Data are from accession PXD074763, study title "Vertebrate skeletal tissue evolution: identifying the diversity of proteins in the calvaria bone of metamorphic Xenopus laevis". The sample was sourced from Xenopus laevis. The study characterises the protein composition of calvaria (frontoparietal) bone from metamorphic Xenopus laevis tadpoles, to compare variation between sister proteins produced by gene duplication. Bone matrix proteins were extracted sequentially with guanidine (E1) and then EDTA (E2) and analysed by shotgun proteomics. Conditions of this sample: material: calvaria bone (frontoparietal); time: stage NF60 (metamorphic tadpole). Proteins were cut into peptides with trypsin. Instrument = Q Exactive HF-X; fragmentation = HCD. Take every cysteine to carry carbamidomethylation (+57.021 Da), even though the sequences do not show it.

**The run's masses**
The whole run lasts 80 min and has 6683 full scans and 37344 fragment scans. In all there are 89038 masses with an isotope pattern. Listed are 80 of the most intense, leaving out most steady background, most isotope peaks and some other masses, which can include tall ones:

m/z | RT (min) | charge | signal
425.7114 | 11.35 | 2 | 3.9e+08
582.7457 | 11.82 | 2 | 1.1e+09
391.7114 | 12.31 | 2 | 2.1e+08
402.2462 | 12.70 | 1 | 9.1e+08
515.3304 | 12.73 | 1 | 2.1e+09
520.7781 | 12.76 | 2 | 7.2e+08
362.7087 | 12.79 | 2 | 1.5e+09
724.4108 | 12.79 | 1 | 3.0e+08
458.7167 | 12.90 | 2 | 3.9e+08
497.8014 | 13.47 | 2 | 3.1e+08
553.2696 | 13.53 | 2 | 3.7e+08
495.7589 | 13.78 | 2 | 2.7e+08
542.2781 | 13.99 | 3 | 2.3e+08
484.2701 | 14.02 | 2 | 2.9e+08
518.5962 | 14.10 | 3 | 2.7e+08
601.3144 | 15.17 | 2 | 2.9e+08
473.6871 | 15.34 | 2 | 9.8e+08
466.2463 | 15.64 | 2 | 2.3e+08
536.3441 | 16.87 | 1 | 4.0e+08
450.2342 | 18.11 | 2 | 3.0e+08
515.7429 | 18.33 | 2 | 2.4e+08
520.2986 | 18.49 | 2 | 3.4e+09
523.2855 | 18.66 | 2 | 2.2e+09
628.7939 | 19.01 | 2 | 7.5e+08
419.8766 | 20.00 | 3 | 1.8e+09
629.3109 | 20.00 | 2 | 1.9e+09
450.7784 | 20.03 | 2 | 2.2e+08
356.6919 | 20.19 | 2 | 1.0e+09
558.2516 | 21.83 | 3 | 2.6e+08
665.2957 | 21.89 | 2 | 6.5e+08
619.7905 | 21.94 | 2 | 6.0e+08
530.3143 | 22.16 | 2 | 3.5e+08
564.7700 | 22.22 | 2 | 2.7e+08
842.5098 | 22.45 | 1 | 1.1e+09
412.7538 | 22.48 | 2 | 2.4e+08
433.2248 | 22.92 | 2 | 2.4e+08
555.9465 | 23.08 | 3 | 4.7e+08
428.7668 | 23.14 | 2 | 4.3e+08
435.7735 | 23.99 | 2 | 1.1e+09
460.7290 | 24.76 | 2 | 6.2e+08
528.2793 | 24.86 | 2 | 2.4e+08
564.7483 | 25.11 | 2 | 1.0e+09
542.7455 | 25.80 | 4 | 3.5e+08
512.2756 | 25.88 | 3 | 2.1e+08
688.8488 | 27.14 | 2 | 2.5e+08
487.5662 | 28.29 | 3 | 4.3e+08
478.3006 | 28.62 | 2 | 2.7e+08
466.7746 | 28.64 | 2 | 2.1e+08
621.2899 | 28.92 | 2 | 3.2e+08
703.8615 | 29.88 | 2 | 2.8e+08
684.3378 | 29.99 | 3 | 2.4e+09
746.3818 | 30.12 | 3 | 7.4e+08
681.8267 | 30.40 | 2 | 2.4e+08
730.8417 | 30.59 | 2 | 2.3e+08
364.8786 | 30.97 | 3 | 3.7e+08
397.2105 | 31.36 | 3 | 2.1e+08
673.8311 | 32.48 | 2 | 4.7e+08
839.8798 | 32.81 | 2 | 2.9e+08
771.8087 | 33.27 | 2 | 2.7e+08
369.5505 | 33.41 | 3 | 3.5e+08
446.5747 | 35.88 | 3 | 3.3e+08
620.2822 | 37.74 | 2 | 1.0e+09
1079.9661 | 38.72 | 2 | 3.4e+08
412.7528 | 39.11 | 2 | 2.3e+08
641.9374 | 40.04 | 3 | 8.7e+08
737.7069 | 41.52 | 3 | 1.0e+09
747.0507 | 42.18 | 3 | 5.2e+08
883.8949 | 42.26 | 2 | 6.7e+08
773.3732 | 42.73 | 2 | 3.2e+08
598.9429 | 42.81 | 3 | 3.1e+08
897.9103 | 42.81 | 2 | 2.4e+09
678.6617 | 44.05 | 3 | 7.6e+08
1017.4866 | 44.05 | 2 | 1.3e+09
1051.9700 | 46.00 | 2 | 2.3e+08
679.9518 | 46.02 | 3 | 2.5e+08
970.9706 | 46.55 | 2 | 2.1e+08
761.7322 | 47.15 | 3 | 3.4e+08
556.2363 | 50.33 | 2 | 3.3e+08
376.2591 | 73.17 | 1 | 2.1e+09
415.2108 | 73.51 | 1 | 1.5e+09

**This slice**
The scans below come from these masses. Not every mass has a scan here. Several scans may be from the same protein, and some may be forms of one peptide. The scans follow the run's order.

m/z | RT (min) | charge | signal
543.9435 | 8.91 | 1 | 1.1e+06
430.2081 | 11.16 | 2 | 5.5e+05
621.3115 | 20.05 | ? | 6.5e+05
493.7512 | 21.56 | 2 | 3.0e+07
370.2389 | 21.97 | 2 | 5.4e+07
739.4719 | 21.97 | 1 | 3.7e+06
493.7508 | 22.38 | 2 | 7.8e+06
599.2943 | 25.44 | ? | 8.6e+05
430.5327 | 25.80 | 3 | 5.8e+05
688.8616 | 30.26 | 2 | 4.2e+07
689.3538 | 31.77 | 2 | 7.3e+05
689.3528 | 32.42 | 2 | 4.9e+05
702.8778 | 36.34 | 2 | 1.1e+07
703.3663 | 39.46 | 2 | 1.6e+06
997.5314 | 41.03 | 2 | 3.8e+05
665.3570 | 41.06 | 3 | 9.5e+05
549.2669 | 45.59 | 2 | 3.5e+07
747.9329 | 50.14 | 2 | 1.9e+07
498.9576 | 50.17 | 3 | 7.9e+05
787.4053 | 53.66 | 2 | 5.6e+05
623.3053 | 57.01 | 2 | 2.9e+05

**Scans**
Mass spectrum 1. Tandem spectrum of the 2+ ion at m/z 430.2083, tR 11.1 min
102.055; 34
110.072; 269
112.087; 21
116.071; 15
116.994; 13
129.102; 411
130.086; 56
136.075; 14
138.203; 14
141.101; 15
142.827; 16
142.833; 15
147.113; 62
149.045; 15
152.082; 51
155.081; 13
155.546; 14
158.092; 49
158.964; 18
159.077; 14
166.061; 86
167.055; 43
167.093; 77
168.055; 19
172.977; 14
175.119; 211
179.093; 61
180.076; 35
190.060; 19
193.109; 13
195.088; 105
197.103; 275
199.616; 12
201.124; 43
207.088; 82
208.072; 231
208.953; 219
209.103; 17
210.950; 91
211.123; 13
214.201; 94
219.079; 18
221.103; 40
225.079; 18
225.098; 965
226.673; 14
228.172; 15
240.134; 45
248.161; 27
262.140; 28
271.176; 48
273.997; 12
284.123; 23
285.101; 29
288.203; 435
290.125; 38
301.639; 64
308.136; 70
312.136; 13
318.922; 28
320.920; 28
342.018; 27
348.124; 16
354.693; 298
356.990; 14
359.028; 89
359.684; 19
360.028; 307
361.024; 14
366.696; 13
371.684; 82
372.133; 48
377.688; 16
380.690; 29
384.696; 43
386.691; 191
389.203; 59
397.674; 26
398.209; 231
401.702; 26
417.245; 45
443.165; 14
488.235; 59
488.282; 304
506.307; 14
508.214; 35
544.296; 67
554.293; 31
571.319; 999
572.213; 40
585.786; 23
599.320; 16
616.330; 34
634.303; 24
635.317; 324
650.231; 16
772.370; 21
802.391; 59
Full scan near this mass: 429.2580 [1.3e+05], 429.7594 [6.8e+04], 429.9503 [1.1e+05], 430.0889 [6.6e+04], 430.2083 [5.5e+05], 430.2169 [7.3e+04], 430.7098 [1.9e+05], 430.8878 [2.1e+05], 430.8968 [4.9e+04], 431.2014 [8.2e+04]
First choice: SHM(ox)AEIR (prob. 99%)
From: a variant or close relative of Mimecan (ogn.S, Q66KZ5)
Peak labels:
y(1): 175.119
y(2): 288.203
y(3): 417.245
y(4): 488.282
y(5): 635.317
y(6): 772.370
y(6)^2: 386.691
b(2): 225.098
b(3): 372.133
b(4): 443.165
b(5): 572.213
y(1)-NH3: 158.092
y(2)-NH3: 271.176
y(5)-CH4SO: 571.319
y(6)-CH4SO^2: 354.693
y(6)-H2O^2: 377.688
b(2)-H2O: 207.088
b(3)-CH4SO: 308.136
b(5)-CH4SO: 508.214
a(2): 197.103
p-CH4SO^2: 398.209
int M(ox)AE: 348.124
immonium E: 102.055
immonium H: 110.072
immonium R-NH3: 112.087

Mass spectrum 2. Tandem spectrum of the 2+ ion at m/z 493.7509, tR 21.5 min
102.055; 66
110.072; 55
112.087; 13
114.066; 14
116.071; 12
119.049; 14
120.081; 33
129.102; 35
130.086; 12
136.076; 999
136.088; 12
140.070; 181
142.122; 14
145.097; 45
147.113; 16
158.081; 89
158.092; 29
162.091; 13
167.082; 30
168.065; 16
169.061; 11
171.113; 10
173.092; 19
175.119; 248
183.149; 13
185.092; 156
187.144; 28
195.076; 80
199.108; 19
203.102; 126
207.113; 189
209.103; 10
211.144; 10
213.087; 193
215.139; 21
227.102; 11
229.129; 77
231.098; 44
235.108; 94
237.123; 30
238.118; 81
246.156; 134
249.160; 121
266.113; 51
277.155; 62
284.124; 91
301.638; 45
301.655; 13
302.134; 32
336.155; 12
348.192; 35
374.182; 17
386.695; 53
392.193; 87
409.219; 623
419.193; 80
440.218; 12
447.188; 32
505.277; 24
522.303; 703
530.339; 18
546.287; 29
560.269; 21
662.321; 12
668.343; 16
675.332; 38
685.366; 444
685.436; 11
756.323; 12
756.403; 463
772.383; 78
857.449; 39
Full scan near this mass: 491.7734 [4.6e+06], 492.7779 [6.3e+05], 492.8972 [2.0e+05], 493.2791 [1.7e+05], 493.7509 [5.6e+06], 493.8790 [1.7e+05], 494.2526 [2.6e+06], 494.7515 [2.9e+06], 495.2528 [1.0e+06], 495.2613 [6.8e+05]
First choice: ETAYIYAR (prob. 50%); else ETAYLYAR (prob. 50%)
Leucine and isoleucine cannot be told apart here.
From: Mimecan (ogn.S, Q66KZ5)
Peak labels, taking the likeliest candidate:
y(1): 175.119
y(2): 246.156
y(3): 409.219
y(4): 522.303
y(5): 685.366
y(6): 756.403
y(7): 857.449
b(2): 231.098
b(3): 302.134
y(1)-NH3: 158.092
y(2)-NH3: 229.129
y(3)-NH3: 392.193
y(4)-NH3: 505.277
y(5)-NH3: 668.343
b(2)-H2O: 213.087
b(3)-H2O: 284.124
b(4)-H2O: 447.188
b(5)-H2O: 560.269
a(1): 102.055
a(2): 203.102
int TA-CO: 145.097
int TA: 173.092
int AY-CO: 207.113
int AY: 235.108
int YI-CO: 249.160
int YI: 277.155
int TAY: 336.155
int AYI: 348.192
int YIY: 440.218
immonium R-NH3: 112.087
immonium Y: 136.076

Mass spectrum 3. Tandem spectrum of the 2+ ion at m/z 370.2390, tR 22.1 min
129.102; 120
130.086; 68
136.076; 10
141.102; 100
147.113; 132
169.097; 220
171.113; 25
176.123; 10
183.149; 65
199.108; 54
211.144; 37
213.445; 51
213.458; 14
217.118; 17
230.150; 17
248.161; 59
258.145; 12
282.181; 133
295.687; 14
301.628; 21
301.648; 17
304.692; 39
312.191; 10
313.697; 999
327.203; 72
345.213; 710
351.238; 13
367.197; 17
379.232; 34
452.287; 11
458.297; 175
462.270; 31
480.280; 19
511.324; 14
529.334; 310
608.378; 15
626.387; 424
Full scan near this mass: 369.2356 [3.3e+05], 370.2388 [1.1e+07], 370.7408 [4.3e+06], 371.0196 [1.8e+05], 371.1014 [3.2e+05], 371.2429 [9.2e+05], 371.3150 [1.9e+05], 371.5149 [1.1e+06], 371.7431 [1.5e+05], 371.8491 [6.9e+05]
First choice: IPALPTK (prob. 99%)
From: Mimecan (ogn.S, Q66KZ5)
Peak labels:
y(1): 147.113
y(2): 248.161
y(3): 345.213
y(4): 458.297
y(5): 529.334
y(6): 626.387
y(6)^2: 313.697
b(2): 211.144
b(3): 282.181
y(1)-H2O: 129.102
y(1)-NH3: 130.086
y(2)-H2O: 230.150
y(3)-H2O: 327.203
y(5)-H2O: 511.324
y(6)-H2O: 608.378
y(6)-H2O^2: 304.692
a(2): 183.149
int PA-CO: 141.102
int PA: 169.097
int PT-CO: 171.113
int PT: 199.108
int LPT: 312.191
int PALP: 379.232
int PALPT: 480.280

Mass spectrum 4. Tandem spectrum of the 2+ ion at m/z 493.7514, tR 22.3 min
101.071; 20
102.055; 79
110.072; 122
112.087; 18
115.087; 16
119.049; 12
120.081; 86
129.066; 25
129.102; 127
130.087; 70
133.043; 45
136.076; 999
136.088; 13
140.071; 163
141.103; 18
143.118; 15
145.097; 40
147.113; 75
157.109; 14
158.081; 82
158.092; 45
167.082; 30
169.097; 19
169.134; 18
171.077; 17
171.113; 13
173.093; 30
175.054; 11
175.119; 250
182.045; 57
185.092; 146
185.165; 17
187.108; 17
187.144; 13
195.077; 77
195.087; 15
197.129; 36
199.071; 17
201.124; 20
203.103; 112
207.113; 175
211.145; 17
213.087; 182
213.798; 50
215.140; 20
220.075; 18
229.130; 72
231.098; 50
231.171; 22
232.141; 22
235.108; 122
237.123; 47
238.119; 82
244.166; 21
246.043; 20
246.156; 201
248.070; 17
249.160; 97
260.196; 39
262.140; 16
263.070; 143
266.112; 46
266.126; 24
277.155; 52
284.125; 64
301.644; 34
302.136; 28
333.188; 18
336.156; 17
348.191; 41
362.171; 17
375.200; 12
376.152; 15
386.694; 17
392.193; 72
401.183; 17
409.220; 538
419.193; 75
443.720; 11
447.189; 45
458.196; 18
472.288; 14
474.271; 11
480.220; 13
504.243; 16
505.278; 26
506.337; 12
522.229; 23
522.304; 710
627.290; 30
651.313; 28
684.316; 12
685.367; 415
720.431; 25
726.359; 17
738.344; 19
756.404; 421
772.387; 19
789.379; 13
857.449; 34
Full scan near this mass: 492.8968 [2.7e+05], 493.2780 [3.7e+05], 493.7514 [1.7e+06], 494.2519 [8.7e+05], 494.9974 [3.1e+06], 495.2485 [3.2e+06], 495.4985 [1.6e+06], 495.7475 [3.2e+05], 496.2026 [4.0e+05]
First choice: ETAYIYAR (prob. 50%); else ETAYLYAR (prob. 50%)
Leucine and isoleucine cannot be told apart here.
From: Mimecan (ogn.S, Q66KZ5)
Peak labels, taking the likeliest candidate:
y(1): 175.119
y(2): 246.156
y(3): 409.220
y(4): 522.304
y(5): 685.367
y(6): 756.404
y(7): 857.449
b(2): 231.098
b(3): 302.136
y(1)-H2O: 157.109
y(1)-NH3: 158.092
y(2)-NH3: 229.130
y(3)-NH3: 392.193
y(4)-NH3: 505.278
b(2)-H2O: 213.087
b(3)-H2O: 284.125
b(4)-H2O: 447.189
a(1): 102.055
a(2): 203.103
int TA-CO: 145.097
int TA: 173.093
int AY-CO: 207.113
int AY: 235.108
int YI-CO: 249.160
int YI: 277.155
int TAY: 336.156
int AYI: 348.191
immonium R-NH3: 112.087
immonium Y: 136.076

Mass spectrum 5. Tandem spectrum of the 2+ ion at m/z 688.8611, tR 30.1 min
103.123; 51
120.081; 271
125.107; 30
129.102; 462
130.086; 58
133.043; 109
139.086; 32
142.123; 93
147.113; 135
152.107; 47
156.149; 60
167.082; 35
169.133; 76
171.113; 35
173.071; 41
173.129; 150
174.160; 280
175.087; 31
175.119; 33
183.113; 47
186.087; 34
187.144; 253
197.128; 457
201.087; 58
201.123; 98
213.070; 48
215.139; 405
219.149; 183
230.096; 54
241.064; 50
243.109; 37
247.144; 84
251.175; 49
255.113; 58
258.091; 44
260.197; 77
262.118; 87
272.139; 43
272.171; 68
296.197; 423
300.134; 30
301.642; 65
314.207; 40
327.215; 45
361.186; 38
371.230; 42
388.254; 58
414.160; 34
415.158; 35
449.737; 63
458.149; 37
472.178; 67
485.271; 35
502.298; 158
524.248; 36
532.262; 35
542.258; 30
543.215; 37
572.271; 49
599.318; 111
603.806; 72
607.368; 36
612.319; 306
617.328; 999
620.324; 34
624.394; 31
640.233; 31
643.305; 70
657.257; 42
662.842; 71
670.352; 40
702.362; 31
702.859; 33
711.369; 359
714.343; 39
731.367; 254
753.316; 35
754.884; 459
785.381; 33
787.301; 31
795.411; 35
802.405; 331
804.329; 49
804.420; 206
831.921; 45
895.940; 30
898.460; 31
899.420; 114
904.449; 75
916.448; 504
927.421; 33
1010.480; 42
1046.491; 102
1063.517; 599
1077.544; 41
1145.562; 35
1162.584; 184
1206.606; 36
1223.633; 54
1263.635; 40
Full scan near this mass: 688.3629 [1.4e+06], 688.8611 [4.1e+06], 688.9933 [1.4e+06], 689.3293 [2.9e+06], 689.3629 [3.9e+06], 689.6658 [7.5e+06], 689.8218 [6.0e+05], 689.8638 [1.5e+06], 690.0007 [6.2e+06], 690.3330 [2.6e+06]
First choice: LTVFNANDNQIK (prob. 99%)
From: Mimecan (ogn.S, Q66KZ5)
Peak labels:
y(1): 147.113
y(2): 260.197
y(3): 388.254
y(4): 502.298
y(5): 617.328
y(6): 731.367
y(7): 802.405
y(8): 916.448
y(9): 1063.517
y(9)^2: 532.262
y(10): 1162.584
y(11): 1263.635
b(2): 215.139
b(3): 314.207
y(1)-H2O: 129.102
y(1)-NH3: 130.086
y(3)-NH3: 371.230
y(4)-NH3: 485.271
y(5)-H2O: 599.318
y(6)-NH3: 714.343
y(7)-NH3: 785.381
y(8)-NH3: 899.420
y(9)-NH3: 1046.491
y(10)-NH3: 1145.562
b(2)-H2O: 197.128
b(3)-H2O: 296.197
a(2): 187.144
int TV-CO: 173.129
int TV-H2O: 183.113
int NA: 186.087
int TV: 201.123
int VF-CO: 219.149
int NQ: 243.109
int VF: 247.144
int FN: 262.118
int VFN: 361.186
int NAND: 415.158
int NDNQ: 472.178
immonium F: 120.081

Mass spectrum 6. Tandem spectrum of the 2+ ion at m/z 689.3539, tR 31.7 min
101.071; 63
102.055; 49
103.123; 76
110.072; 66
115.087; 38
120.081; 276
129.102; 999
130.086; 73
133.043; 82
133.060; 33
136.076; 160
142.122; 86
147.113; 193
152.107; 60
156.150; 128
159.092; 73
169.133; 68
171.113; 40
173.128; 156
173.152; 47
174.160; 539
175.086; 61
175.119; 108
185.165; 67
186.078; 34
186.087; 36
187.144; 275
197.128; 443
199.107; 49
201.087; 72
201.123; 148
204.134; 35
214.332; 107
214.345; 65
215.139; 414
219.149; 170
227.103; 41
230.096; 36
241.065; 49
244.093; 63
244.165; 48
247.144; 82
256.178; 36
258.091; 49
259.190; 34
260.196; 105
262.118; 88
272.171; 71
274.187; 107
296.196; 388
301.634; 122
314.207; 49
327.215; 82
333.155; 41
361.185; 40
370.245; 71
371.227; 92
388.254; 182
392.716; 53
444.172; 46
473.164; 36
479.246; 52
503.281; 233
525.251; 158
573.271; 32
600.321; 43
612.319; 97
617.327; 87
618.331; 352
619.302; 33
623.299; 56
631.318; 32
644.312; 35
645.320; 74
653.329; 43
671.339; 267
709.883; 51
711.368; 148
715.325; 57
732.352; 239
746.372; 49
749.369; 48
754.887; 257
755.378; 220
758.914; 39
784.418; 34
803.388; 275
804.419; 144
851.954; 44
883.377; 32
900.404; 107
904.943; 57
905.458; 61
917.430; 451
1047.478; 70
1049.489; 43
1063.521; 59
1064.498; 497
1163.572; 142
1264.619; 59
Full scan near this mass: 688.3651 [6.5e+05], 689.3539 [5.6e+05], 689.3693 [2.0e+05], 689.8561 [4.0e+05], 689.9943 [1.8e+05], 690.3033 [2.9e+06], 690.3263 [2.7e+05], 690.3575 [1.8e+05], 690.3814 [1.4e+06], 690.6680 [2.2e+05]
Against scan 5, the neutral mass is about 0.99 Da heavier. The peaks in common include scan 5's b(2), b(3), y(1), y(2) and y(3). Moved by the same mass: that scan's y(4) to 503.281, y(6) to 732.352, y(7) to 803.388, y(8) to 917.430, y(9) to 1064.498.
First choice: LTVFNANDN(deam)QIK (prob. 95%)
From: Mimecan (ogn.S, Q66KZ5)
Peak labels:
y(1): 147.113
y(2): 260.196
y(3): 388.254
y(4): 503.281
y(6): 732.352
y(7): 803.388
y(8): 917.430
y(9): 1064.498
y(10): 1163.572
y(11): 1264.619
b(2): 215.139
b(3): 314.207
y(1)-H2O: 129.102
y(1)-NH3: 130.086
y(3)-H2O: 370.245
y(3)-NH3: 371.227
y(6)-NH3: 715.325
y(8)-NH3: 900.404
y(9)-NH3: 1047.478
b(2)-H2O: 197.128
b(3)-H2O: 296.196
a(2): 187.144
int FNA: 333.155
int VFN: 361.185
int NDN(deam)Q: 473.164
immonium Q: 101.071
immonium F: 120.081

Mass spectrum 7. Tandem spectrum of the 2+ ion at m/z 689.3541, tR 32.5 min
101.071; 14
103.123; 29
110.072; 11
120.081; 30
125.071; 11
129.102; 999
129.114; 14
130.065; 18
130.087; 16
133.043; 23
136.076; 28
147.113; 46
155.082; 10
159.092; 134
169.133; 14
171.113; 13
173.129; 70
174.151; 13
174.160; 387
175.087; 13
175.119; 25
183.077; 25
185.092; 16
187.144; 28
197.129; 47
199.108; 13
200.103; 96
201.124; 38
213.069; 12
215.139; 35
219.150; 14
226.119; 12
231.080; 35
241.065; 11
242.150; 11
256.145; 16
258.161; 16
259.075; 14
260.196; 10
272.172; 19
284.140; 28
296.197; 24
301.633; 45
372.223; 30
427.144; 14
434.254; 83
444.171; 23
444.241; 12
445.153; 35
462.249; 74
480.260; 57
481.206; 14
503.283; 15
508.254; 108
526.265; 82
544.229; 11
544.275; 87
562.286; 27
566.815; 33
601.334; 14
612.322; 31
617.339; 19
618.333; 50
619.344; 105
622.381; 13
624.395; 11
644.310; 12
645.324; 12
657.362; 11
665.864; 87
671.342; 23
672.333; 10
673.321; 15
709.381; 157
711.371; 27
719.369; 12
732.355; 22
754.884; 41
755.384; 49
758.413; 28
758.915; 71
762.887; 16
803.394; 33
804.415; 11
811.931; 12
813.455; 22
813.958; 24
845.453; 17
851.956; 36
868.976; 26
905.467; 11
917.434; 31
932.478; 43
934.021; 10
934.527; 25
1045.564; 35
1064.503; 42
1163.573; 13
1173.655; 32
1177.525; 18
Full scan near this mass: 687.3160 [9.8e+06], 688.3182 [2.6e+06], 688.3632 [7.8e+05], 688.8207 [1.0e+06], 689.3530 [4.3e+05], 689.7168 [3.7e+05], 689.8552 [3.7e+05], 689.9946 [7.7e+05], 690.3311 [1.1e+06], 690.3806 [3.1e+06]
The same precursor as scan 6. Shared peaks include that scan's y(1), y(2), y(4), y(6), y(7), y(8), y(9) and y(10).
First choice: LTVFNANDN(deam)QIK (prob. 65%); else LTVFNANDNQ(deam)IK (prob. 15%); else LTVFNAN(deam)DNQIK (prob. 5%)
The fragments leave the site open.
From: Mimecan (ogn.S, Q66KZ5)
Peak labels, taking the likeliest candidate:
y(1): 147.113
y(2): 260.196
y(4): 503.283
y(6): 732.355
y(7): 803.394
y(8): 917.434
y(9): 1064.503
y(10): 1163.573
b(2): 215.139
y(1)-H2O: 129.102
y(1)-NH3: 130.087
b(2)-H2O: 197.129
b(3)-H2O: 296.197
a(2): 187.144
immonium Q: 101.071
immonium F: 120.081

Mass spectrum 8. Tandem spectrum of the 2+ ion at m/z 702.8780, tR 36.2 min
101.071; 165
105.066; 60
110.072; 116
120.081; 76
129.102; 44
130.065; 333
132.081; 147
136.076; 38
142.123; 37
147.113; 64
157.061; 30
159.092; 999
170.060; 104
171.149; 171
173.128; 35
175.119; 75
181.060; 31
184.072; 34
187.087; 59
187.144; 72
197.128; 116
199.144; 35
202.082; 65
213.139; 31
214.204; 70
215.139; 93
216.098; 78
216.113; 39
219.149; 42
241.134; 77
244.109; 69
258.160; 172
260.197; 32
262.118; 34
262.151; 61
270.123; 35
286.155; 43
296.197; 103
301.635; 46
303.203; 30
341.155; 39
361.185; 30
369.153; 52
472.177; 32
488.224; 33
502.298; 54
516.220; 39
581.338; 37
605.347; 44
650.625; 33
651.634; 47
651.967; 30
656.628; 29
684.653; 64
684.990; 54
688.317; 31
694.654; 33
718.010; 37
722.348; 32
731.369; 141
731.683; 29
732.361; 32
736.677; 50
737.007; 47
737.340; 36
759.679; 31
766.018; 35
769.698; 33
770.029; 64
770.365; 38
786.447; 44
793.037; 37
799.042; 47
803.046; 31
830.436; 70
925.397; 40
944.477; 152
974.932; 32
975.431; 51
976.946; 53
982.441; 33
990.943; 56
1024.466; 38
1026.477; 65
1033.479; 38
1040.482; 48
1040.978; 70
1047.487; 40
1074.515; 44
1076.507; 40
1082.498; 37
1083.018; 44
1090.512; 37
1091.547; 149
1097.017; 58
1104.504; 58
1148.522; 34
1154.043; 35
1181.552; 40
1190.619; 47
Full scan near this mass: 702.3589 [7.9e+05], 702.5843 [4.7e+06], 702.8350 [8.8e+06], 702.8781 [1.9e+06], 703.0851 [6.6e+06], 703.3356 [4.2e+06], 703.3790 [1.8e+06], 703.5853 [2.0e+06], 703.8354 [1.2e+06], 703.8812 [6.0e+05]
First choice: LTVFNVNDNQIK (prob. 99%)
From: a variant or close relative of Mimecan (ogn.S, Q66KZ5)
Peak labels:
y(1): 147.113
y(2): 260.197
y(4): 502.298
y(6): 731.369
y(7): 830.436
y(8): 944.477
y(9): 1091.547
y(10): 1190.619
b(2): 215.139
y(1)-H2O: 129.102
y(9)-NH3: 1074.515
b(2)-H2O: 197.128
b(3)-H2O: 296.197
a(2): 187.144
immonium Q: 101.071
immonium F: 120.081

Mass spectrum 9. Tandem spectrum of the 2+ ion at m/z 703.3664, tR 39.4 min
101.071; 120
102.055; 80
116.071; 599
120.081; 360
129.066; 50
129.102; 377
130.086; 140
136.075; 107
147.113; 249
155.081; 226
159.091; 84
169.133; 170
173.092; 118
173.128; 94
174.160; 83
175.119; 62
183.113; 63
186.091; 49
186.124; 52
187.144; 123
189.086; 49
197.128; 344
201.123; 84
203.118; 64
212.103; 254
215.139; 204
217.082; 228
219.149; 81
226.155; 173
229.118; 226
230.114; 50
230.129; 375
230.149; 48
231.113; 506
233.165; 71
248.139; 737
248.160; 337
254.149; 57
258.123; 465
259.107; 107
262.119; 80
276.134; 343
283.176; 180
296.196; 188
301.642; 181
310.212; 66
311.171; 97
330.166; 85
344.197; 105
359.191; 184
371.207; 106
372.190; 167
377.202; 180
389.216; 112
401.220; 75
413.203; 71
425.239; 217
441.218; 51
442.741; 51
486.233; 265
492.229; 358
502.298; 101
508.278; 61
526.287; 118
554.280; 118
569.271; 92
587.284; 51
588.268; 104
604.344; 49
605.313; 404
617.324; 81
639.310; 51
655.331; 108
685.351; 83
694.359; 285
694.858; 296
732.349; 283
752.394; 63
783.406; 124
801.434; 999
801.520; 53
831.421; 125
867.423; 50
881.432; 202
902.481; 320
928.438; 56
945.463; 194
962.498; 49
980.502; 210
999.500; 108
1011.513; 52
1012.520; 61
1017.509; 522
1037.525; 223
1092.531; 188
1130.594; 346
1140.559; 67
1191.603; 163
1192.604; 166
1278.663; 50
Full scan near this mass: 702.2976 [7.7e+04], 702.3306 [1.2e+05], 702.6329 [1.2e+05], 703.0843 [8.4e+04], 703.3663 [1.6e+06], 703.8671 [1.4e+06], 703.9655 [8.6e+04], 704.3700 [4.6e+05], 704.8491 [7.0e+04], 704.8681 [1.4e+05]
Compared with scan 8, the neutral mass is about 0.98 Da heavier. Shared peaks include that scan's b(2), y(1) and y(4). Moved by the same mass: scan 8's y(6) to 732.349, y(7) to 831.421, y(8) to 945.463, y(9) to 1092.531, y(10) to 1191.603.
First choice: LTVFNVN(deam)DNQIK (prob. 99%)
From: a variant or close relative of Mimecan (ogn.S, Q66KZ5)
Peak labels:
y(1): 147.113
y(4): 502.298
y(5): 617.324
y(6): 732.349
y(7): 831.421
y(8): 945.463
y(9): 1092.531
y(10): 1191.603
b(2): 215.139
y(1)-H2O: 129.102
y(1)-NH3: 130.086
y(8)-NH3: 928.438
b(2)-H2O: 197.128
b(3)-H2O: 296.196
a(2): 187.144
p-H2O^2: 694.359
p-NH3^2: 694.858
immonium Q: 101.071
immonium F: 120.081
y(10)+i: 1192.604

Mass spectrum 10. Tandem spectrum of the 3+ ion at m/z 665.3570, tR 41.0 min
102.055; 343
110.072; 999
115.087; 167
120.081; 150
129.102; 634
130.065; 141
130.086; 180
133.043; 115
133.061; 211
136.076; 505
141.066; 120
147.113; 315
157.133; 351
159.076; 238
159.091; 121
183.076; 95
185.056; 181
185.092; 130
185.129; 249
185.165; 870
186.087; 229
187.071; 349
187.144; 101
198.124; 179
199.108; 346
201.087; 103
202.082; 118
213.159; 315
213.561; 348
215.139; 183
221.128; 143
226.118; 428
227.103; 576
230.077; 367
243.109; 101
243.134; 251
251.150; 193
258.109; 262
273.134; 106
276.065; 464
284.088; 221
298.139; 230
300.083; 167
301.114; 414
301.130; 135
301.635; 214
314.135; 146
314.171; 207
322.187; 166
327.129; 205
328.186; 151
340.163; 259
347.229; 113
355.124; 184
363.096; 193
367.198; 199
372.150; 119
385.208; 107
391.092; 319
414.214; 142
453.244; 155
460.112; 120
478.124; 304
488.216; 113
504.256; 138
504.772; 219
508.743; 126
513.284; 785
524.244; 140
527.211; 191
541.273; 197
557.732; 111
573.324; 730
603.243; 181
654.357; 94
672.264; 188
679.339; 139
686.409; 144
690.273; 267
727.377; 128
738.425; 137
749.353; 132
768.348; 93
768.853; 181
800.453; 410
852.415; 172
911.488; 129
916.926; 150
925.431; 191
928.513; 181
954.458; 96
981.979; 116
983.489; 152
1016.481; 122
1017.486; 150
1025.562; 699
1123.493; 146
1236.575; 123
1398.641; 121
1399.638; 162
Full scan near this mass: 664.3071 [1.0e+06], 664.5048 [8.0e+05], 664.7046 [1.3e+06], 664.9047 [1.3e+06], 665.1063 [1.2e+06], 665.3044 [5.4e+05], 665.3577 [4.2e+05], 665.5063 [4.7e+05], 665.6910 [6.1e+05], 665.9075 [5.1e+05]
First choice: LANNQLESVPQNLPESLK (prob. 99%)
From: a variant or close relative of Mimecan (ogn.S, Q66KZ5)
Peak labels:
y(1): 147.113
y(3): 347.229
y(5): 573.324
y(6): 686.409
y(7): 800.453
y(8): 928.513
y(9): 1025.562
y(9)^2: 513.284
b(2): 185.129
b(5): 541.273
b(6): 654.357
y(1)-H2O: 129.102
y(1)-NH3: 130.086
y(8)-NH3: 911.488
y(9)-NH3^2: 504.772
b(5)-NH3: 524.244
b(8)-H2O: 852.415
a(2): 157.133
int PES: 314.135
int PQN: 340.163
int PQNL: 453.244
int PQNLPE: 679.339
immonium E: 102.055

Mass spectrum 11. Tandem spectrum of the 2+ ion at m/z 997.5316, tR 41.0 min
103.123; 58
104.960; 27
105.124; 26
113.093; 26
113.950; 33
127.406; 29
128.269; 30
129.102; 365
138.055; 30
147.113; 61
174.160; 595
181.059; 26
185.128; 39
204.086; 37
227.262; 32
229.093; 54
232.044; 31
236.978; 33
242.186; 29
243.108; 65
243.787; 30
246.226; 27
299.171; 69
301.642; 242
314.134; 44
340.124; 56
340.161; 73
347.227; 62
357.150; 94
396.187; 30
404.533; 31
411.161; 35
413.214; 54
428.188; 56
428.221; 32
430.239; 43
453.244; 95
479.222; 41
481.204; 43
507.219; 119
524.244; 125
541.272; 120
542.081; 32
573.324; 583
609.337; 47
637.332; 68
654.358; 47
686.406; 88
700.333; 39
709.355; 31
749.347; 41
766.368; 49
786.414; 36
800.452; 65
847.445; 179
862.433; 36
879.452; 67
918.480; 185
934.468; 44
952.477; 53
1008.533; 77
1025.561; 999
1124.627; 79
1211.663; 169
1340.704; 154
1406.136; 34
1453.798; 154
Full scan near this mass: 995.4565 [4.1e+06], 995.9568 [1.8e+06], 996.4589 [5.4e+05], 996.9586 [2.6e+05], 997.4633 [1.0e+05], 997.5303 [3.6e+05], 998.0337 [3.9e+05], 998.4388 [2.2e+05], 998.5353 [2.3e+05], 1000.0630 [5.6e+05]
Same neutral mass as scan 10, at another charge and at about the same time. The peaks in common include scan 10's b(5), b(6), y(1), y(3), y(5), y(6), y(7) and y(9).
First choice: LANNQLESVPQNLPESLK (prob. 99%)
From: a variant or close relative of Mimecan (ogn.S, Q66KZ5)
Peak labels:
y(1): 147.113
y(3): 347.227
y(5): 573.324
y(6): 686.406
y(7): 800.452
y(9): 1025.561
y(10): 1124.627
y(11): 1211.663
y(12): 1340.704
y(13): 1453.798
b(2): 185.128
b(3): 299.171
b(4): 413.214
b(5): 541.272
b(6): 654.358
y(1)-H2O: 129.102
y(2)-H2O: 242.186
y(9)-NH3: 1008.533
b(4)-NH3: 396.187
b(5)-NH3: 524.244
b(6)-NH3: 637.332
b(7)-NH3: 766.368
b(9)-NH3: 952.477
int NN: 229.093
int NQ: 243.108
int PES: 314.134
int PQN: 340.161
int NNQ: 357.150
int ANNQ: 428.188
int PQNL: 453.244

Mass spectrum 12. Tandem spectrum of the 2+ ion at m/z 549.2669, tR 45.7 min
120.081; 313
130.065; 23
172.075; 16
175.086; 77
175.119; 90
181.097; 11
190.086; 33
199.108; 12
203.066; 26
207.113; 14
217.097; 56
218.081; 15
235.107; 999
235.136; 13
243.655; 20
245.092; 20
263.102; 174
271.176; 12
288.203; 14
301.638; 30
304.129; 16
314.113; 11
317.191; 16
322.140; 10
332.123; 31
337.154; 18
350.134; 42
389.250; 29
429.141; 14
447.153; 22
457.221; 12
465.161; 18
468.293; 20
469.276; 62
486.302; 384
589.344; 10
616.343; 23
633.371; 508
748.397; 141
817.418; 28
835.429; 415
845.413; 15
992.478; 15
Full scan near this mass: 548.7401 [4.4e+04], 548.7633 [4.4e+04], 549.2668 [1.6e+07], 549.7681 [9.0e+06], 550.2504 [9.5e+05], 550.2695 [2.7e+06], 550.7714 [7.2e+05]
First choice: DFSDFPTLR (prob. 99%)
From: Mimecan (ogn.S, Q66KZ5)
Peak labels:
y(1): 175.119
y(2): 288.203
y(3): 389.250
y(4): 486.302
y(4)^2: 243.655
y(5): 633.371
y(5)^2: 317.191
y(6): 748.397
y(7): 835.429
b(2): 263.102
b(3): 350.134
b(4): 465.161
y(2)-NH3: 271.176
y(4)-H2O: 468.293
y(4)-NH3: 469.276
y(5)-NH3: 616.343
y(7)-H2O: 817.418
b(2)-H2O: 245.092
b(3)-H2O: 332.123
b(4)-H2O: 447.153
a(2): 235.107
a(3): 322.140
int PT-H2O: 181.097
int PT: 199.108
int SD: 203.066
immonium F: 120.081

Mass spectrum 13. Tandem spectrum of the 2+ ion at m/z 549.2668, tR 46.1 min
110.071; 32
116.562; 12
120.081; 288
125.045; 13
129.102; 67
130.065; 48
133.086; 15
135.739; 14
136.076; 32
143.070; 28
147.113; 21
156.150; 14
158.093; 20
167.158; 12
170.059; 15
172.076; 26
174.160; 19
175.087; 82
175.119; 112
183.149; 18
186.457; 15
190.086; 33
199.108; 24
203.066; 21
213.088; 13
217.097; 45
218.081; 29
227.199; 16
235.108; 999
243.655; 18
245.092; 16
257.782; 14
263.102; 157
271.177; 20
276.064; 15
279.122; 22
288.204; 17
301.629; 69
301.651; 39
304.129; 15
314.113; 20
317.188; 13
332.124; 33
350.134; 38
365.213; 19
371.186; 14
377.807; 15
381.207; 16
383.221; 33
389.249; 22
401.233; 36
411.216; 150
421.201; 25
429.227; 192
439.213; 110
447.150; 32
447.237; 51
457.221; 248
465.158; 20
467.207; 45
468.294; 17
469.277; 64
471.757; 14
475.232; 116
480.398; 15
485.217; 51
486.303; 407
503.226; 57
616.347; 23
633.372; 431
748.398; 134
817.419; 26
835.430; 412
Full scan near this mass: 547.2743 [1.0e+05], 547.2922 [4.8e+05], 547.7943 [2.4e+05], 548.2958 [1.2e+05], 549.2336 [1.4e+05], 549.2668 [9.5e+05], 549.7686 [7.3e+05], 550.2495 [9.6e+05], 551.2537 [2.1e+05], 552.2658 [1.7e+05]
Same precursor as scan 12 and at about the same time. Shared peaks include scan 12's y(2), y(3), y(4), y(4)^2, y(5), y(5)^2, y(6) and y(7).
First choice: DFSDFPTLR (prob. 99%)
From: Mimecan (ogn.S, Q66KZ5)
Peak labels:
y(1): 175.119
y(2): 288.204
y(3): 389.249
y(4): 486.303
y(4)^2: 243.655
y(5): 633.372
y(5)^2: 317.188
y(6): 748.398
y(7): 835.430
b(2): 263.102
b(3): 350.134
b(4): 465.158
y(1)-NH3: 158.093
y(2)-NH3: 271.177
y(4)-H2O: 468.294
y(4)-NH3: 469.277
y(5)-NH3: 616.347
y(7)-H2O: 817.419
b(2)-H2O: 245.092
b(3)-H2O: 332.124
b(4)-H2O: 447.150
a(2): 235.108
int PT: 199.108
int SD: 203.066
immonium F: 120.081

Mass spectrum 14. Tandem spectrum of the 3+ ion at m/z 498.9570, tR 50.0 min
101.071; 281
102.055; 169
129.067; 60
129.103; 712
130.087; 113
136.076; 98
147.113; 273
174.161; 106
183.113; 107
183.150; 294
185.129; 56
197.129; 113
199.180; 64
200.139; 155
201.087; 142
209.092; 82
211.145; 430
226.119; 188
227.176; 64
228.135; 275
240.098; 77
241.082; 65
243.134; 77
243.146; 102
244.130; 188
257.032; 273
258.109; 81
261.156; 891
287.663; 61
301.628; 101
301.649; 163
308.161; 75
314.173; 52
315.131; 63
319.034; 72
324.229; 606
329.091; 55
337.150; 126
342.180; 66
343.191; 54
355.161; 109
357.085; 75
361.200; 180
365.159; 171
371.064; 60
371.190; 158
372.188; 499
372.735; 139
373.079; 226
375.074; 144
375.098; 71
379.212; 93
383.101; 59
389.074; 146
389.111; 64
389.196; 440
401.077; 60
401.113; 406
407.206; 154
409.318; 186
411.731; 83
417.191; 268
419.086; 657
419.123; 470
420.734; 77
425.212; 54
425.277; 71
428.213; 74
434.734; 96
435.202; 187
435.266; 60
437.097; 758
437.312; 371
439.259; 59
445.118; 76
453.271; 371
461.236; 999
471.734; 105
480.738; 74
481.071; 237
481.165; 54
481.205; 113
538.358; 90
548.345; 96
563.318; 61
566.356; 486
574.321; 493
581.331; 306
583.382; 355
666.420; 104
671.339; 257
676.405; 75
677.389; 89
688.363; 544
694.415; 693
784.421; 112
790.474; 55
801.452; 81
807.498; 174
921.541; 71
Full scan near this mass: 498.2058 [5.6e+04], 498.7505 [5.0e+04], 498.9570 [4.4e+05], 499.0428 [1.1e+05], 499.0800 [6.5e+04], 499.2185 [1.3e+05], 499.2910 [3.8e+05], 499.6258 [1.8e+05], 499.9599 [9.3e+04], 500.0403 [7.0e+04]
First choice: LPLLEQLNLAENK (prob. 95%)
From: Mimecan (ogn.S, Q66KZ5)
Peak labels:
y(1): 147.113
y(2): 261.156
y(4): 461.236
y(5): 574.321
y(5)^2: 287.663
y(6): 688.363
y(7): 801.452
b(2): 211.145
b(3): 324.229
b(4): 437.312
b(5): 566.356
b(6): 694.415
b(7): 807.498
b(8): 921.541
y(1)-H2O: 129.103
y(1)-NH3: 130.087
y(2)-H2O: 243.146
y(2)-NH3: 244.130
y(3)-H2O: 372.188
y(6)-NH3: 671.339
y(7)-NH3: 784.421
b(5)-H2O: 548.345
b(6)-H2O: 676.405
b(6)-NH3: 677.389
b(7)-NH3: 790.474
a(2): 183.150
a(4): 409.318
a(5): 538.358
a(6): 666.420
int LAE: 314.173
int AEN: 315.131
int NLAE: 428.213
int PLLE: 453.271
int PLLEQ: 581.331
immonium Q: 101.071
immonium E: 102.055

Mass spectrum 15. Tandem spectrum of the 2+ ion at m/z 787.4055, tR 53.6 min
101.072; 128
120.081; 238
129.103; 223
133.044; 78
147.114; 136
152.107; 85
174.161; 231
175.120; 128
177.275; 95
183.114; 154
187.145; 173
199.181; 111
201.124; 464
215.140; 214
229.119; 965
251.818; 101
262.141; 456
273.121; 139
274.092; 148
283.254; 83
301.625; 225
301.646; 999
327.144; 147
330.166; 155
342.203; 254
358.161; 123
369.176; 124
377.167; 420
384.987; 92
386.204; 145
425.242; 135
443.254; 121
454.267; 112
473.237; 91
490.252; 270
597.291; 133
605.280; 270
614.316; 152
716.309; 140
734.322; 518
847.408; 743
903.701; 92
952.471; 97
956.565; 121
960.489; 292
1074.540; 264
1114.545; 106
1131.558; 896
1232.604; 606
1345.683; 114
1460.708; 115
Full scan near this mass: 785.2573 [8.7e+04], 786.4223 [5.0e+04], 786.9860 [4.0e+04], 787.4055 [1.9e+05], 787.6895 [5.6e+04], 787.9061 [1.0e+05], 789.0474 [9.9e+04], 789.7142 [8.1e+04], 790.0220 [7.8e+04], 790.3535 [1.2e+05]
First choice: IDLTGNLIEDIDDK (prob. 99%)
From: a variant or close relative of Mimecan (ogn.S, Q66KZ5)
Peak labels:
y(1): 147.114
y(2): 262.141
y(3): 377.167
y(4): 490.252
y(5): 605.280
y(6): 734.322
y(7): 847.408
y(8): 960.489
y(9): 1074.540
y(10): 1131.558
y(11): 1232.604
y(12): 1345.683
y(13): 1460.708
b(2): 229.119
b(3): 342.203
b(4): 443.254
b(6): 614.316
y(1)-H2O: 129.103
y(6)-H2O: 716.309
b(4)-H2O: 425.242
b(6)-NH3: 597.291
a(2): 201.124
int LT-CO: 187.145
int LT: 215.140
int TGN: 273.121
int DLT: 330.166
int IED: 358.161
int LTGN: 386.204

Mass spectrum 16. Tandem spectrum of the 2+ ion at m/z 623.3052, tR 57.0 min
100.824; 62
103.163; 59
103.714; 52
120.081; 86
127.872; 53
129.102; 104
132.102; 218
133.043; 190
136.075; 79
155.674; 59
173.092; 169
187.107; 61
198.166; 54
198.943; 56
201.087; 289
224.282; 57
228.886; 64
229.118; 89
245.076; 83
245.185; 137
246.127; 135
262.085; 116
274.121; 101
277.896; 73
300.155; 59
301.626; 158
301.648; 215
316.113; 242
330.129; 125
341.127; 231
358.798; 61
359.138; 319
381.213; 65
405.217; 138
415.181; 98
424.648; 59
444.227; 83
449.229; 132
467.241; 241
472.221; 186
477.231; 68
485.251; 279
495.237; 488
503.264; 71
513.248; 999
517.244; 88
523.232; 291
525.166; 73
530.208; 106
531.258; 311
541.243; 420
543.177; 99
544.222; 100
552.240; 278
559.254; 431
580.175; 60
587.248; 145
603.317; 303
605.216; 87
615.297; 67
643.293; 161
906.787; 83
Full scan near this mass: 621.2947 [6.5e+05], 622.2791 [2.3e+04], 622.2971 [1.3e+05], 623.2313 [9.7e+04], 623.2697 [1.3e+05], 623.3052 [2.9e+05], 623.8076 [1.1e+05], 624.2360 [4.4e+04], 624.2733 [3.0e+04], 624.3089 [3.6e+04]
First choice: AEDVDLPTCLL (prob. 99%)
From: Mimecan (ogn.S, Q66KZ5)
Peak labels:
y(1): 132.102
y(2): 245.185
y(3): 405.217
y(5): 603.317
b(2): 201.087
b(3): 316.113
b(4): 415.181
b(5): 530.208
b(6): 643.293
a(2): 173.092
a(6): 615.297
immonium C(cam): 133.043

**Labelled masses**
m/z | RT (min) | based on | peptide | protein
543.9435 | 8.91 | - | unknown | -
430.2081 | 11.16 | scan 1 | SHM(ox)AEIR | a variant or close relative of ogn.S
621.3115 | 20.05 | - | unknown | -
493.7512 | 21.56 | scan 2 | ETAYIYAR (I or L uncertain) | ogn.S
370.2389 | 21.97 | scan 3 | IPALPTK | ogn.S
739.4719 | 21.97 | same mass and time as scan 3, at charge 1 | IPALPTK | ogn.S
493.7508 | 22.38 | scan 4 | ETAYIYAR (I or L uncertain) | ogn.S
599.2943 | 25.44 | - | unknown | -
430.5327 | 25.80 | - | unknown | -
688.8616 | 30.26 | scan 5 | LTVFNANDNQIK | ogn.S
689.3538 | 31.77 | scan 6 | LTVFNANDN(deam)QIK | ogn.S
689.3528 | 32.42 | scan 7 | LTVFNANDN(deam)QIK (site uncertain) | ogn.S
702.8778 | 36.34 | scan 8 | LTVFNVNDNQIK | a variant or close relative of ogn.S
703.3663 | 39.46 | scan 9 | LTVFNVN(deam)DNQIK | a variant or close relative of ogn.S
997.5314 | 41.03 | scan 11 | LANNQLESVPQNLPESLK | a variant or close relative of ogn.S
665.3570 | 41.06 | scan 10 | LANNQLESVPQNLPESLK | a variant or close relative of ogn.S
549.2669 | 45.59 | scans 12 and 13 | DFSDFPTLR | ogn.S
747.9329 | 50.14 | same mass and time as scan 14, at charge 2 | LPLLEQLNLAENK | ogn.S
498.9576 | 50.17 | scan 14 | LPLLEQLNLAENK | ogn.S
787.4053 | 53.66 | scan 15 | IDLTGNLIEDIDDK | a variant or close relative of ogn.S
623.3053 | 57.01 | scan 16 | AEDVDLPTCLL | ogn.S

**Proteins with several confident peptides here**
- Scans 1, 2, 3, 4, 5, 6, 7, 8, 9, 10, 11, 12, 13, 14, 15 and 16: 10 peptides of Mimecan (ogn.S, Q66KZ5) or of its close relatives.